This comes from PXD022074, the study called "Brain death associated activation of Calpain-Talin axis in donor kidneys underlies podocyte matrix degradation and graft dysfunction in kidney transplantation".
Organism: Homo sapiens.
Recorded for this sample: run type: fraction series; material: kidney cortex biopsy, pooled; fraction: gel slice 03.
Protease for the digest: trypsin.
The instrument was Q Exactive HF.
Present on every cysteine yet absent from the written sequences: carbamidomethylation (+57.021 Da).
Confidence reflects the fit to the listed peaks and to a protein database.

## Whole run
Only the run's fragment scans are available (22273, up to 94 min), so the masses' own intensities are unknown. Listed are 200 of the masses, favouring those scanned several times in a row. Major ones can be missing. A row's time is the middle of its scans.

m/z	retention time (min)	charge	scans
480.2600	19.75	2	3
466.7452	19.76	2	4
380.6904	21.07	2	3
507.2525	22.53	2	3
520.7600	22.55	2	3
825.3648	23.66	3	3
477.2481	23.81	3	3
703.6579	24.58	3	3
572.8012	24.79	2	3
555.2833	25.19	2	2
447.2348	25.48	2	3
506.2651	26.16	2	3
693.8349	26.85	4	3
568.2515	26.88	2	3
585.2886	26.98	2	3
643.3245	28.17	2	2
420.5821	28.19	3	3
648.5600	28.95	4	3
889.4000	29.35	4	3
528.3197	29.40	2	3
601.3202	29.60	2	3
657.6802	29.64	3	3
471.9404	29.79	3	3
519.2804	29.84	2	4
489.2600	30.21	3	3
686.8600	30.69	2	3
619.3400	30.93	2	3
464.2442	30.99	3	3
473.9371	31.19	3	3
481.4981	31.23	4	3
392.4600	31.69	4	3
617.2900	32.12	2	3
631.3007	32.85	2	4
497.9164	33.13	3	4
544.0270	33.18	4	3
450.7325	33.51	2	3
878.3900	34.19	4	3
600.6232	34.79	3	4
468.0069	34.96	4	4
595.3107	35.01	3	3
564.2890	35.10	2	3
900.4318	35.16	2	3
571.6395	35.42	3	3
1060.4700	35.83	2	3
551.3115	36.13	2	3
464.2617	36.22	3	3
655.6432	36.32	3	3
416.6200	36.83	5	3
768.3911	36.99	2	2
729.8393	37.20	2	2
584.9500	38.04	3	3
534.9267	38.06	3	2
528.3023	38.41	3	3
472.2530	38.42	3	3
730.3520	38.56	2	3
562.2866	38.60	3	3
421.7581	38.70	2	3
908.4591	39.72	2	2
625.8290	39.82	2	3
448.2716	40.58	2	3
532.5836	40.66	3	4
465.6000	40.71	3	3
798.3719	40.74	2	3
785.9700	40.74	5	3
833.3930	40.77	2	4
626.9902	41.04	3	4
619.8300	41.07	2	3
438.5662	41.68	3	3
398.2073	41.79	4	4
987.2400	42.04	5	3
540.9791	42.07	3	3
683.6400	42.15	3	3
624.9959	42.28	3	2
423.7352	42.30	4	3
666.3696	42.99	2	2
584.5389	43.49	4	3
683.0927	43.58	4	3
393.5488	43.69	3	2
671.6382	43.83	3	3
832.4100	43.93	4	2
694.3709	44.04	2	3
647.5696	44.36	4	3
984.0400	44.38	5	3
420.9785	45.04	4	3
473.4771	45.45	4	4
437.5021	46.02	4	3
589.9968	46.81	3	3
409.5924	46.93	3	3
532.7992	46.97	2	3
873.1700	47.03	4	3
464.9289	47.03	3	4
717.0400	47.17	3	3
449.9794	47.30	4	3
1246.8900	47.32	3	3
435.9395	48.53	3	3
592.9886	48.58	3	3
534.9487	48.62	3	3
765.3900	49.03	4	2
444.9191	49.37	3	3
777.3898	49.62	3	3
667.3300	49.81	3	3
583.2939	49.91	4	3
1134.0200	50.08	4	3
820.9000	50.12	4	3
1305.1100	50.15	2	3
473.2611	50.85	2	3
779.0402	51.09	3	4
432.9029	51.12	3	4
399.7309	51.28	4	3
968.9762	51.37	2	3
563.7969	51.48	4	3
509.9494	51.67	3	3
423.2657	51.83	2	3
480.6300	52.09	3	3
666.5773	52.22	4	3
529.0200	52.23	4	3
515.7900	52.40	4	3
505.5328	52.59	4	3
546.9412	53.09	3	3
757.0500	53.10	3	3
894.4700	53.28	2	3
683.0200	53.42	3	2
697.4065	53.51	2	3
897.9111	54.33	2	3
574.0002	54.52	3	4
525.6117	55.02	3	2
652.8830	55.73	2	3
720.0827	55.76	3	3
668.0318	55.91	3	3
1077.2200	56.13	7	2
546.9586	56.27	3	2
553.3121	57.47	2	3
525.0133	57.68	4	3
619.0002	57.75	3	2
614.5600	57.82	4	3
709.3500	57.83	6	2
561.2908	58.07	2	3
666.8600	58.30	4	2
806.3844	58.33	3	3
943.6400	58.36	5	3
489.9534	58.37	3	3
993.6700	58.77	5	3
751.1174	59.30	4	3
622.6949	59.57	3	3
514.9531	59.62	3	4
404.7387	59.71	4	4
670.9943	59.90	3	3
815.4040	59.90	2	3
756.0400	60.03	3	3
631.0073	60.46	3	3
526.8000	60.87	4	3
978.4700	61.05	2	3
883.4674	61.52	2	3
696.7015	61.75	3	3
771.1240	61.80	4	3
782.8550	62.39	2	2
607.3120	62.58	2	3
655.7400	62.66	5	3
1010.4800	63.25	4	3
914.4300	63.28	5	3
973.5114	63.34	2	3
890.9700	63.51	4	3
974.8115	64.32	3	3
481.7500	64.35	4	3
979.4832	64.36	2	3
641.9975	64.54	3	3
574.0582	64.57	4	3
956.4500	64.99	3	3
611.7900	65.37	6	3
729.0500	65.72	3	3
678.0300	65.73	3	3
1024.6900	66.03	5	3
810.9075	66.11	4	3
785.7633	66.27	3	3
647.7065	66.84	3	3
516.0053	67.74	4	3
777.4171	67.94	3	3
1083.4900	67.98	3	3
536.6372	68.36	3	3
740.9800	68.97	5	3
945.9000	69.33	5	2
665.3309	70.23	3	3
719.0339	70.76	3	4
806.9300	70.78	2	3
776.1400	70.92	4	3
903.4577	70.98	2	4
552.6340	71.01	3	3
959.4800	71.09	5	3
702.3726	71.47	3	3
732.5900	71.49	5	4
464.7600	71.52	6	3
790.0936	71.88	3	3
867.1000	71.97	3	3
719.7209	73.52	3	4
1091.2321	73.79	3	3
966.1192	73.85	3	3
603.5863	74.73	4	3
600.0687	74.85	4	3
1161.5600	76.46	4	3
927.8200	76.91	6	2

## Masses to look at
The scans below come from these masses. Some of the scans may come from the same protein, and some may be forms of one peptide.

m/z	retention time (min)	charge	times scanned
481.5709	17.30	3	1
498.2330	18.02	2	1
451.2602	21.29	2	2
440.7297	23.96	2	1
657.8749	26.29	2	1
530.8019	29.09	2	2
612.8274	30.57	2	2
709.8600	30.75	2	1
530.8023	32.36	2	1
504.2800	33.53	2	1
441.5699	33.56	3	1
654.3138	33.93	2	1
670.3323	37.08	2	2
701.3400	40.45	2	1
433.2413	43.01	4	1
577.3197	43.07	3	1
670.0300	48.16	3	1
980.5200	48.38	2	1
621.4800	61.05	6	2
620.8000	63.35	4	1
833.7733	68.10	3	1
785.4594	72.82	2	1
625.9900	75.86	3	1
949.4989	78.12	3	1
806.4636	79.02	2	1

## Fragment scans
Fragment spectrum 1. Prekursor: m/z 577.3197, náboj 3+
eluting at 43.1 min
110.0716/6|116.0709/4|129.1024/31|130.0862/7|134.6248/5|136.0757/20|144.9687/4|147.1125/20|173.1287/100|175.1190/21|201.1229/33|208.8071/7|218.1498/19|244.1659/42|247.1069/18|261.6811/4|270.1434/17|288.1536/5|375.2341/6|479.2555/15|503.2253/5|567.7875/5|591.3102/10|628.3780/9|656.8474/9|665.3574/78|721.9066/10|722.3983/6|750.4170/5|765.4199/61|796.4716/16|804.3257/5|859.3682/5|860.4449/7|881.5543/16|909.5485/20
Suggested sequence: SLSLPERDKISESLR, probable
Protein: Utrophin (UTRN, P46939)
Annotation:
175.1190 y1+
375.2341 y3+
591.3102 y5+
665.3574 y11++
721.9066 y12++
765.4199 y13++
201.1229 b2+
288.1536 b3+
656.8474 y11-NH3++
270.1434 b3-H2O+
173.1287 a2+

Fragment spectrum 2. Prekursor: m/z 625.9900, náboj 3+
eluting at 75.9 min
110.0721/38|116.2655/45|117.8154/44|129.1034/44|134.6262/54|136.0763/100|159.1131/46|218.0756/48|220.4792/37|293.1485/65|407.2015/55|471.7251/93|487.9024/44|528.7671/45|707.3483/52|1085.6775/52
Suggested sequence: YRHQLDEIICWLTK at M+1, probable
Protein: Utrophin (UTRN, P46939)
Annotation:
707.3483 y5+
293.1485 b4++
407.2015 b6++
471.7251 b7++
129.1034 y1-H2O+
110.0721 H immonium
136.0763 Y immonium

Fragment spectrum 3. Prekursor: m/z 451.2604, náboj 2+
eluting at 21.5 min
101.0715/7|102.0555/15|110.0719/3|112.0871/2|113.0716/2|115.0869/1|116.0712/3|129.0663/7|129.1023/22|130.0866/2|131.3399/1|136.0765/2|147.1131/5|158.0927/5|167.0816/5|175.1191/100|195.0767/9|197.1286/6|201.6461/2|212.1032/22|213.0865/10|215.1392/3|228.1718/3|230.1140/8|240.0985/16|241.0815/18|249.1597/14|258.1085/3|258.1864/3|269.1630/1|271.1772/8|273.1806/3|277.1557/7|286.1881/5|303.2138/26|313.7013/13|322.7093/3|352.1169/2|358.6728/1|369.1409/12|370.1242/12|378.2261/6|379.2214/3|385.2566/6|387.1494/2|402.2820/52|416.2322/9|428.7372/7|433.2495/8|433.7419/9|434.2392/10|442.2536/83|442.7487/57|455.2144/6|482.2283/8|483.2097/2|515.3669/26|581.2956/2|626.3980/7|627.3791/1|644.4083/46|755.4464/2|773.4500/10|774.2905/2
Suggested sequence: QEEIVKR, confident
Protein: Utrophin (UTRN, P46939)
Annotation:
175.1191 y1+
303.2138 y2+
402.2820 y3+
515.3669 y4+
258.1864 y4++
644.4083 y5+
322.7093 y5++
773.4500 y6+
258.1085 b2+
387.1494 b3+
158.0927 y1-NH3+
286.1881 y2-NH3+
385.2566 y3-NH3+
626.3980 y5-H2O+
627.3791 y5-NH3+
313.7013 y5-H2O++
755.4464 y6-H2O+
378.2261 y6-H2O++
240.0985 b2-H2O+
241.0815 b2-NH3+
369.1409 b3-H2O+
370.1242 b3-NH3+
482.2283 b4-H2O+
483.2097 b4-NH3+
581.2956 b5-H2O+
101.0715 a1+
230.1140 a2+
442.2536 precursor-H2O++
442.7487 precursor-NH3++
228.1718 int. VK
102.0555 E immonium
112.0871 R-NH3 immonium

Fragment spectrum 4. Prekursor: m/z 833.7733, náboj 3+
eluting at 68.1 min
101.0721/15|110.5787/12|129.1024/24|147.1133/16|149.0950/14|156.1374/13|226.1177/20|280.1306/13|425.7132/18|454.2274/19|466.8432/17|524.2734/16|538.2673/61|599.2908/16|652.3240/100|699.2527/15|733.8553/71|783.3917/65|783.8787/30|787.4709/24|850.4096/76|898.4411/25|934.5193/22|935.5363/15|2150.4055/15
Suggested sequence: ADLEQRHPQLDYVFTLAQNLK, probable
Protein: Utrophin (UTRN, P46939)
Annotation:
147.1133 y1+
787.4709 y7+
850.4096 b7+
425.7132 b7++
538.2673 b9++
652.3240 b11++
733.8553 b12++
783.3917 b13++
129.1024 y1-H2O+
898.4411 b15-H2O++
226.1177 int. PQ
454.2274 int. PQLD
101.0721 Q immonium

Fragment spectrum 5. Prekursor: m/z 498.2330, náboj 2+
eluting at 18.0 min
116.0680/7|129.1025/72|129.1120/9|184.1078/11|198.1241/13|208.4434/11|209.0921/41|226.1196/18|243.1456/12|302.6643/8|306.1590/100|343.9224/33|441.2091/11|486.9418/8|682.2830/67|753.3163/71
Suggested sequence: NKASSSDMR, confident
Protein: Utrophin (UTRN, P46939)
Annotation:
306.1590 y2+
682.2830 y6+
753.3163 y7+
441.2091 y8++
243.1456 b2+
226.1196 b2-NH3+
129.1120 R immonium

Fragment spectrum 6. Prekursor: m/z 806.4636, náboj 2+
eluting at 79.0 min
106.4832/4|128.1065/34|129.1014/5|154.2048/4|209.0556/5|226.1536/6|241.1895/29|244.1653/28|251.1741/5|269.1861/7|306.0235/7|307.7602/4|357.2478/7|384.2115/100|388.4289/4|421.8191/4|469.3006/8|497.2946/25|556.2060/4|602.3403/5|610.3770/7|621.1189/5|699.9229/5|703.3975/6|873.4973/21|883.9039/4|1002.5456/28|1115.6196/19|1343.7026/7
Suggested sequence: (+42.01)-LLDLLEGLTGTSLPK, probable
Protein: Utrophin (UTRN, P46939)
Annotation:
244.1653 y2+
357.2478 y3+
602.3403 y6+
703.3975 y7+
873.4973 y9+
1002.5456 y10+
1115.6196 y11+
269.1861 b2+
384.2115 b3+
497.2946 b4+
610.3770 b5+
129.1014 y1-H2O+
226.1536 y2-H2O+
251.1741 b2-H2O+
128.1065 a1+
241.1895 a2+
469.3006 a4+

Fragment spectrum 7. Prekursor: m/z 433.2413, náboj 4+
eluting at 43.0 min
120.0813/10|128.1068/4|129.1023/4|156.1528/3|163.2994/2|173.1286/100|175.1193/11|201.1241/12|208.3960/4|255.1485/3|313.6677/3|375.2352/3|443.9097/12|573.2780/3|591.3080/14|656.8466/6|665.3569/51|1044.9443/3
The same neutral mass as scan 1, in a different charge state and at about the same time. The peaks in common include scan 1's b2+, y1+, y3+, y5+ and y11++.
Suggested sequence: SLSLPERDKISESLR, probable
Protein: Utrophin (UTRN, P46939)
Annotation:
175.1193 y1+
375.2352 y3+
591.3080 y5+
665.3569 y11++
443.9097 y11+++
201.1241 b2+
656.8466 y11-NH3++
173.1286 a2+

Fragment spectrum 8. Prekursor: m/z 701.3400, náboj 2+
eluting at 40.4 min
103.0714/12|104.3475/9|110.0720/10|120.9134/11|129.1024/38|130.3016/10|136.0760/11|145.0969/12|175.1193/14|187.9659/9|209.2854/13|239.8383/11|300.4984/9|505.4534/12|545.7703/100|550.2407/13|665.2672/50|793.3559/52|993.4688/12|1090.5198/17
Suggested sequence: (-17.03)-QSLPSLKDSCQR, probable
Protein: Utrophin (UTRN, P46939)
Annotation:
175.1193 y1+
550.2407 y4+
665.2672 y5+
793.3559 y6+
993.4688 y8+
1090.5198 y9+
545.7703 y9++

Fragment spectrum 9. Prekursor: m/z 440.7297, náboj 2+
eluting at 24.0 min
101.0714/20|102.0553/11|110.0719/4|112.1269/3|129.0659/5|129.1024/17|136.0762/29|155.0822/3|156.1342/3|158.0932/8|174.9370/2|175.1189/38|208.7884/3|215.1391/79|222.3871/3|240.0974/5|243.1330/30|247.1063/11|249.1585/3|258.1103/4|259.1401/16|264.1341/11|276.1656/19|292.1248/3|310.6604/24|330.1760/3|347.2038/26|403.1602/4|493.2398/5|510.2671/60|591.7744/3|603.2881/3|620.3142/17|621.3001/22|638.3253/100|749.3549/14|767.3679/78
Suggested sequence: IEQYATR, confident
Protein: Utrophin (UTRN, P46939)
Annotation:
175.1189 y1+
276.1656 y2+
347.2038 y3+
510.2671 y4+
638.3253 y5+
767.3679 y6+
243.1330 b2+
158.0932 y1-NH3+
259.1401 y2-NH3+
330.1760 y3-NH3+
493.2398 y4-NH3+
620.3142 y5-H2O+
621.3001 y5-NH3+
310.6604 y5-H2O++
749.3549 y6-H2O+
215.1391 a2+
240.0974 int. EQ-H2O
258.1103 int. EQ
101.0714 Q immonium
102.0553 E immonium
136.0762 Y immonium

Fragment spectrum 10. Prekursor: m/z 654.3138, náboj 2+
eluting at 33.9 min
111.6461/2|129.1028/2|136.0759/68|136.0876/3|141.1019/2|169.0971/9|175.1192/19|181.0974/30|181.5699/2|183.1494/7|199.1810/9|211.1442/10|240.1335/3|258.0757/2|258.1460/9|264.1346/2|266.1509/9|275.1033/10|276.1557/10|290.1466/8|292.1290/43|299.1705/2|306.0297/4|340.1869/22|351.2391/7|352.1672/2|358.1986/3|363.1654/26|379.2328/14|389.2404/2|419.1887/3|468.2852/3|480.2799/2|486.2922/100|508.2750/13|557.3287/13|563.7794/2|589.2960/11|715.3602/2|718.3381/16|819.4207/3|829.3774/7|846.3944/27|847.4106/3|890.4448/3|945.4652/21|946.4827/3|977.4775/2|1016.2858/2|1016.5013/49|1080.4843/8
Suggested sequence: YQAVQEAVEDR, confident
Protein: Utrophin (UTRN, P46939)
Annotation:
175.1192 y1+
290.1466 y2+
419.1887 y3+
589.2960 y5+
718.3381 y6+
846.3944 y7+
945.4652 y8+
1016.5013 y9+
292.1290 b2+
363.1654 b3+
829.3774 y7-NH3+
563.7794 y10-H2O++
275.1033 b2-NH3+
264.1346 a2+
299.1705 int. QAV
136.0759 Y immonium

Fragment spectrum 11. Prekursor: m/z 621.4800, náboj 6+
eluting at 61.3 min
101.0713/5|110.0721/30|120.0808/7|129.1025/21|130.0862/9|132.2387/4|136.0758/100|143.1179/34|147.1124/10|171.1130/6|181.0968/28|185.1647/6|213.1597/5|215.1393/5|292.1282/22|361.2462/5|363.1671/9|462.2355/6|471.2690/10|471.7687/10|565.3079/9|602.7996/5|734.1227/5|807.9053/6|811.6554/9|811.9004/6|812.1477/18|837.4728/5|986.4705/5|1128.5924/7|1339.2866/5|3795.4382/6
Suggested sequence: YQAVQEAVEDRQQHLEN(+0.98)ELKGQPGHAYLETLK at M+1, unlikely / YQAVQEAVEDRQQHLENELKGQPGHAYLETLK at M+2, unlikely / YQAVQEAVEDRQQ(+0.98)HLENELKGQPGHAYLETLK at M+1, unlikely / YQAVQEAVEDRQ(+0.98)QHLENELKGQPGHAYLETLK at M+1, unlikely
Protein: Utrophin (UTRN, P46939), if the peptide is right
Annotation for the leading candidate:
147.1124 y1+
361.2462 y3+
837.4728 y7+
1128.5924 y10+
292.1282 b2+
363.1671 b3+
462.2355 b4+
986.4705 b26+++
129.1025 y1-H2O+
130.0862 y1-NH3+
143.1179 int. AV-CO
171.1130 int. AV
215.1393 int. TL
101.0713 Q immonium
110.0721 H immonium
136.0758 Y immonium

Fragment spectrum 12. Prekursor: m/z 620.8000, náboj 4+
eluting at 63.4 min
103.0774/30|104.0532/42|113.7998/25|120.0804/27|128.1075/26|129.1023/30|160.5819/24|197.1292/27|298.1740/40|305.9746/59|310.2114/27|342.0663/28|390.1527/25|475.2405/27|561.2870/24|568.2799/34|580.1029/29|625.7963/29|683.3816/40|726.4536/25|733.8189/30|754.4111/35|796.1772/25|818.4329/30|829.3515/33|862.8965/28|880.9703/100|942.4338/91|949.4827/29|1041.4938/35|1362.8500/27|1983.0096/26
Suggested sequence: LRDLQGAMDDLDADMKEAESVR at M+2, probable
Protein: Utrophin (UTRN, P46939)
Annotation:
818.4329 y7+
949.4827 y8+
475.2405 y8++
568.2799 y10++
625.7963 y11++
683.3816 b6+
754.4111 b7+
104.0532 M immonium

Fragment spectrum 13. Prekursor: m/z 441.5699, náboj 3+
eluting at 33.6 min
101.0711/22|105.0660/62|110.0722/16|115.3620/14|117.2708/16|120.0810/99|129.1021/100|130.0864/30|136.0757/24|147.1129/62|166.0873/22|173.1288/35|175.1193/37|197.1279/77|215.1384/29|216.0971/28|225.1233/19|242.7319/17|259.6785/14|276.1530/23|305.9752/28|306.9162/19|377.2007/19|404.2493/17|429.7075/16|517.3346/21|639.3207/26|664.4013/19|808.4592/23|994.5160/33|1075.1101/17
Suggested sequence: LSQADGSFLKEK, confident
Protein: Utrophin (UTRN, P46939)
Annotation:
147.1129 y1+
276.1530 y2+
404.2493 y3+
517.3346 y4+
664.4013 y5+
808.4592 y7+
994.5160 y9+
129.1021 y1-H2O+
130.0864 y1-NH3+
173.1288 a2+
101.0711 Q immonium
120.0810 F immonium

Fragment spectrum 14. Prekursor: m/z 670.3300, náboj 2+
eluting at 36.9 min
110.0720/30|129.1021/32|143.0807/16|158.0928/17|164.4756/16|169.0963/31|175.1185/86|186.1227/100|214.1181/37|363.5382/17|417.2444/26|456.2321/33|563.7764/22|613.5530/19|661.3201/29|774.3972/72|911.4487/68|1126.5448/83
Suggested sequence: NVSQHLEDLER, probable
Protein: Utrophin (UTRN, P46939)
Annotation:
175.1185 y1+
417.2444 y3+
661.3201 y5+
774.3972 y6+
911.4487 y7+
456.2321 y7++
1126.5448 y9+
563.7764 y9++
214.1181 b2+
158.0928 y1-NH3+
186.1227 a2+
110.0720 H immonium

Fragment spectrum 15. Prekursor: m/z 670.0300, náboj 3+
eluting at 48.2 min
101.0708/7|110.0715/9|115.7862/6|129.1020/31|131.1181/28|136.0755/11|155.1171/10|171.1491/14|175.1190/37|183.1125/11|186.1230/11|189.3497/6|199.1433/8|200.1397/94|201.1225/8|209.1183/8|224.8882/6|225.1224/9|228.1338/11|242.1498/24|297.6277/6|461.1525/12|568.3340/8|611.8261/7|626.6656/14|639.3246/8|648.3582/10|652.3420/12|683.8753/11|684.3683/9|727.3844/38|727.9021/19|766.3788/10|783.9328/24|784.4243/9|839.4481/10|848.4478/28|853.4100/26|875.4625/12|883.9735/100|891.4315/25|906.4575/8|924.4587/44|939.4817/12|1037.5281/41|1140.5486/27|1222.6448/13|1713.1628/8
Suggested sequence: IQAEISAHELTLEELRR, confident
Protein: Utrophin (UTRN, P46939)
Annotation:
175.1190 y1+
648.3582 y10++
683.8753 y11++
727.3844 y12++
783.9328 y13++
848.4478 y14++
883.9735 y15++
242.1498 b2+
875.4625 y15-NH3++
939.4817 y16-NH3++
225.1224 b2-NH3+
101.0708 Q immonium
110.0715 H immonium
Another precursor seems to contribute: NIDSEEVGKIASNSATAFR [z=3] - b2+ 228.1338, y6+ 652.3420, y7+ 766.3788, y8+ 853.4100, y9+ 924.4587

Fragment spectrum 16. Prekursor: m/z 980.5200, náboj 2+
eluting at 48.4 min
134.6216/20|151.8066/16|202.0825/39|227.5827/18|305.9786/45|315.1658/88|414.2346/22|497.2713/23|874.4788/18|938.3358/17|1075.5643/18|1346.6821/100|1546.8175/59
Suggested sequence: SNIVTVGDVEEINKTVSR, probable
Protein: Utrophin (UTRN, P46939)
Annotation:
1075.5643 y9+
1346.6821 y12+
1546.8175 y14+
202.0825 b2+
315.1658 b3+
414.2346 b4+
497.2713 b5-H2O+

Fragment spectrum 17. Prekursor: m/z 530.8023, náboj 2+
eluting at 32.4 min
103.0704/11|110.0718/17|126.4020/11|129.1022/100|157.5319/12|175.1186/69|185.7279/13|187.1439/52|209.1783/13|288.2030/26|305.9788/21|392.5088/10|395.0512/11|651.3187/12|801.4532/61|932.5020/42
Suggested sequence: KMGQLASGIR, probable
Protein: Utrophin (UTRN, P46939)
Annotation:
175.1186 y1+
288.2030 y2+
801.4532 y8+
932.5020 y9+

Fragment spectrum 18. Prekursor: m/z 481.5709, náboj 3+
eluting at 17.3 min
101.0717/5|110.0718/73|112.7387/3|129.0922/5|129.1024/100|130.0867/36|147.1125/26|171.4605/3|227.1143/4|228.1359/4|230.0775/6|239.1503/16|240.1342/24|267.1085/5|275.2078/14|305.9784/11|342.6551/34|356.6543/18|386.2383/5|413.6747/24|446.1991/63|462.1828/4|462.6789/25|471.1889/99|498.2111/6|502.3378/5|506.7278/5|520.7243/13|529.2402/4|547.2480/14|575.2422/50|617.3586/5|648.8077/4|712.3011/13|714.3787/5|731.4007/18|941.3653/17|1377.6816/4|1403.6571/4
Suggested sequence: SRSDEHNDVQKK, confident
Protein: Utrophin (UTRN, P46939)
Annotation:
147.1125 y1+
275.2078 y2+
502.3378 y4+
617.3586 y5+
731.4007 y6+
446.1991 b4+
575.2422 b5+
712.3011 b6+
356.6543 b6++
413.6747 b7++
941.3653 b8+
471.1889 b8++
520.7243 b9++
648.8077 b11++
129.1024 y1-H2O+
130.0867 y1-NH3+
386.2383 y3-NH3+
714.3787 y6-NH3+
227.1143 b2-NH3+
462.1828 b8-H2O++
462.6789 b8-NH3++
547.2480 a5+
228.1359 int. VQ
230.0775 int. ND
267.1085 int. EH
101.0717 Q immonium
110.0718 H immonium

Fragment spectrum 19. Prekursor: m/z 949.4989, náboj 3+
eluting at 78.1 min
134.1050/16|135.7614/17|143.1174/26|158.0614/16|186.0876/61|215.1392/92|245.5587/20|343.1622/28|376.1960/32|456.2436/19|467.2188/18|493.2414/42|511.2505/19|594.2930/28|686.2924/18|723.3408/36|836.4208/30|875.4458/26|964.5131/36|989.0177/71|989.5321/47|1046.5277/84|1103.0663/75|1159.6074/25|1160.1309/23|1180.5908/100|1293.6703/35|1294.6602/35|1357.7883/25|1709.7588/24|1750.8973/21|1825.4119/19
Suggested sequence: ELGQTLIDGGILDDIISEKLEAFNSR, probable
Protein: Utrophin (UTRN, P46939)
Annotation:
376.1960 y3+
594.2930 y5+
723.3408 y6+
836.4208 y7+
964.5131 y8+
1180.5908 y10+
1293.6703 y11+
875.4458 y15++
989.0177 y18++
1046.5277 y19++
1103.0663 y20++
1159.6074 y21++
511.2505 b5-H2O+
215.1392 a2+
186.0876 int. GQ

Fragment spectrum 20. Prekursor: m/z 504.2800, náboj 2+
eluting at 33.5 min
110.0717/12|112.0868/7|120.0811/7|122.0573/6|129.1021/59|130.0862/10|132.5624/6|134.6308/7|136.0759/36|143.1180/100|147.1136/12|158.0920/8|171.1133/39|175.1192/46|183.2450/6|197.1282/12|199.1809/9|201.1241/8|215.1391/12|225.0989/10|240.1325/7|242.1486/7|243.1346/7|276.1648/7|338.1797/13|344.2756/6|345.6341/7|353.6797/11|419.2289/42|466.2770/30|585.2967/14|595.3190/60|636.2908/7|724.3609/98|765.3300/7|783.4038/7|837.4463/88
Suggested sequence: GLLEEKYR, confident
Protein: Utrophin (UTRN, P46939)
Annotation:
175.1192 y1+
338.1797 y2+
466.2770 y3+
595.3190 y4+
724.3609 y5+
837.4463 y6+
419.2289 y6++
171.1133 b2+
158.0920 y1-NH3+
353.6797 y5-H2O++
143.1180 a2+
215.1391 int. LE-CO
243.1346 int. LE
112.0868 R-NH3 immonium
136.0759 Y immonium

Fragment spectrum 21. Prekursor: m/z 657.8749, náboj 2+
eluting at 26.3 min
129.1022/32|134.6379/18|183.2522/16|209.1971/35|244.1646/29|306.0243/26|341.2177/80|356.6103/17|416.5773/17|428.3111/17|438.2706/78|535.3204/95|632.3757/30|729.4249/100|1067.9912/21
Suggested sequence: SKQELPPPPPPK, confident
Protein: Utrophin (UTRN, P46939)
Annotation:
244.1646 y2+
341.2177 y3+
438.2706 y4+
535.3204 y5+
632.3757 y6+
729.4249 y7+
129.1022 y1-H2O+

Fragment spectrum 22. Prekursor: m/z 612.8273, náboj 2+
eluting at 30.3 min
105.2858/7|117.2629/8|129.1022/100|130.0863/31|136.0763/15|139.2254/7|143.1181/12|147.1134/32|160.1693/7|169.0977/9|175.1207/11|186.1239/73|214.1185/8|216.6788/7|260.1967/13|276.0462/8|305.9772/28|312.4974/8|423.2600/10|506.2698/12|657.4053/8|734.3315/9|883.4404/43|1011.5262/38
Suggested sequence: NVKETTEYLK, confident
Protein: Utrophin (UTRN, P46939)
Annotation:
147.1134 y1+
260.1967 y2+
423.2600 y3+
883.4404 y7+
1011.5262 y8+
506.2698 y8++
214.1185 b2+
129.1022 y1-H2O+
130.0863 y1-NH3+
186.1239 a2+
136.0763 Y immonium

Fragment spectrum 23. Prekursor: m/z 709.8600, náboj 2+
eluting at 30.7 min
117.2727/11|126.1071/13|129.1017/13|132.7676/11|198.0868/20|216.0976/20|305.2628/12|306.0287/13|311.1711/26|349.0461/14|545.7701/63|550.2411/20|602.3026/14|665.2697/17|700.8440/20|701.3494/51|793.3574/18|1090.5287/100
Relative to scan 8, this peptide measures about 17.04 Da heavier. The peaks in common include scan 8's y4+, y5+, y6+, y9+ and y9++.
Suggested sequence: QSLPSLKDSCQR, probable
Protein: Utrophin (UTRN, P46939)
Annotation:
550.2411 y4+
665.2697 y5+
793.3574 y6+
1090.5287 y9+
545.7701 y9++
602.3026 y10++
216.0976 b2+
198.0868 b2-H2O+
311.1711 b3-H2O+
700.8440 precursor-H2O++
701.3494 precursor-NH3++

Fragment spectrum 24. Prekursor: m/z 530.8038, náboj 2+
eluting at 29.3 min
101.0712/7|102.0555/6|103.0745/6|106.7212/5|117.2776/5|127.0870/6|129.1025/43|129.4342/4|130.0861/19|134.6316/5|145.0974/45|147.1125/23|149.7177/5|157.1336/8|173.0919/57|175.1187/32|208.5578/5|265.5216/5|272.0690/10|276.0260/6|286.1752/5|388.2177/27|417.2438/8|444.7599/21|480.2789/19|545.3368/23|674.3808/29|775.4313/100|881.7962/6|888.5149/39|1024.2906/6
Suggested sequence: TAITEKLER, confident
Protein: Utrophin (UTRN, P46939)
Annotation:
175.1187 y1+
417.2438 y3+
545.3368 y4+
674.3808 y5+
775.4313 y6+
388.2177 y6++
888.5149 y7+
444.7599 y7++
480.2789 y8++
173.0919 b2+
286.1752 b3+
145.0974 a2+
102.0555 E immonium

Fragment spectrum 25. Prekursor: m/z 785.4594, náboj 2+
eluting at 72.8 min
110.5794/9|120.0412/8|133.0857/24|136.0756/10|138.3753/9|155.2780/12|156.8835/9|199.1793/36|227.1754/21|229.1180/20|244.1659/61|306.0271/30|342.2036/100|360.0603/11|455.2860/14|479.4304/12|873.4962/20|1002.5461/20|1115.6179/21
Against scan 6, the neutral mass is about 42.01 Da lighter. Recurring here: scan 6's y2+, y9+, y10+ and y11+. Shifted by that mass: that scan's b2+ to 227.1754, b3+ to 342.2036, b4+ to 455.2860.
Suggested sequence: LLDLLEGLTGTSLPK, probable
Protein: Utrophin (UTRN, P46939)
Annotation:
244.1659 y2+
873.4962 y9+
1002.5461 y10+
1115.6179 y11+
227.1754 b2+
342.2036 b3+
455.2860 b4+
199.1793 a2+
229.1180 int. LD

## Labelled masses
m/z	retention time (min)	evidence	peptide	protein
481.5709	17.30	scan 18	SRSDEHNDVQKK	UTRN
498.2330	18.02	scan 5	NKASSSDMR	UTRN
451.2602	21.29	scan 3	QEEIVKR	UTRN
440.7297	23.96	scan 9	IEQYATR	UTRN
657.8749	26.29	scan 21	SKQELPPPPPPK	UTRN
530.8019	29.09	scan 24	TAITEKLER	UTRN
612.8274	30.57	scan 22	NVKETTEYLK	UTRN
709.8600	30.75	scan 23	QSLPSLKDSCQR	UTRN
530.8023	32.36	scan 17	KMGQLASGIR	UTRN
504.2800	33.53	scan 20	GLLEEKYR	UTRN
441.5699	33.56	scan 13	LSQADGSFLKEK	UTRN
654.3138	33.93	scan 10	YQAVQEAVEDR	UTRN
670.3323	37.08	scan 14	NVSQHLEDLER	UTRN
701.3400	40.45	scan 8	(-17.03)-QSLPSLKDSCQR	UTRN
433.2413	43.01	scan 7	SLSLPERDKISESLR	UTRN
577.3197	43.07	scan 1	SLSLPERDKISESLR	UTRN
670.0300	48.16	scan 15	IQAEISAHELTLEELRR	UTRN
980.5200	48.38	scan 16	SNIVTVGDVEEINKTVSR	UTRN
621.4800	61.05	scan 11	YQAVQEAVEDRQQHLEN(+0.98)ELKGQPGHAYLETLK at M+1 (only a guess)	UTRN, if the peptide is right
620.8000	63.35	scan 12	LRDLQGAMDDLDADMKEAESVR at M+2	UTRN
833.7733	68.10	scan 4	ADLEQRHPQLDYVFTLAQNLK	UTRN
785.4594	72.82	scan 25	LLDLLEGLTGTSLPK	UTRN
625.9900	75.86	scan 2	YRHQLDEIICWLTK at M+1	UTRN
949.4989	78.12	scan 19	ELGQTLIDGGILDDIISEKLEAFNSR	UTRN
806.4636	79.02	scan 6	(+42.01)-LLDLLEGLTGTSLPK	UTRN

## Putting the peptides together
- Scans 1, 2, 3, 4, 5, 6, 7, 8, 9, 10, 12, 13, 14, 15, 16, 17, 18, 19, 20, 21, 22, 23, 24 and 25: 21 peptides of Utrophin (UTRN, P46939). These scans cover residues 24-35, 66-80, 667-678, 782-792, 832-843, 886-896, 1292-1317, 1380-1396, 1686-1692, 1855-1864, 2046-2057, 2089-2102, 2151-2165, 2251-2268, 2274-2312, 2412-2421, 2693-2714, 2966-2973 and 3194-3200 of its 3433 residues. Scan 11 may belong here too.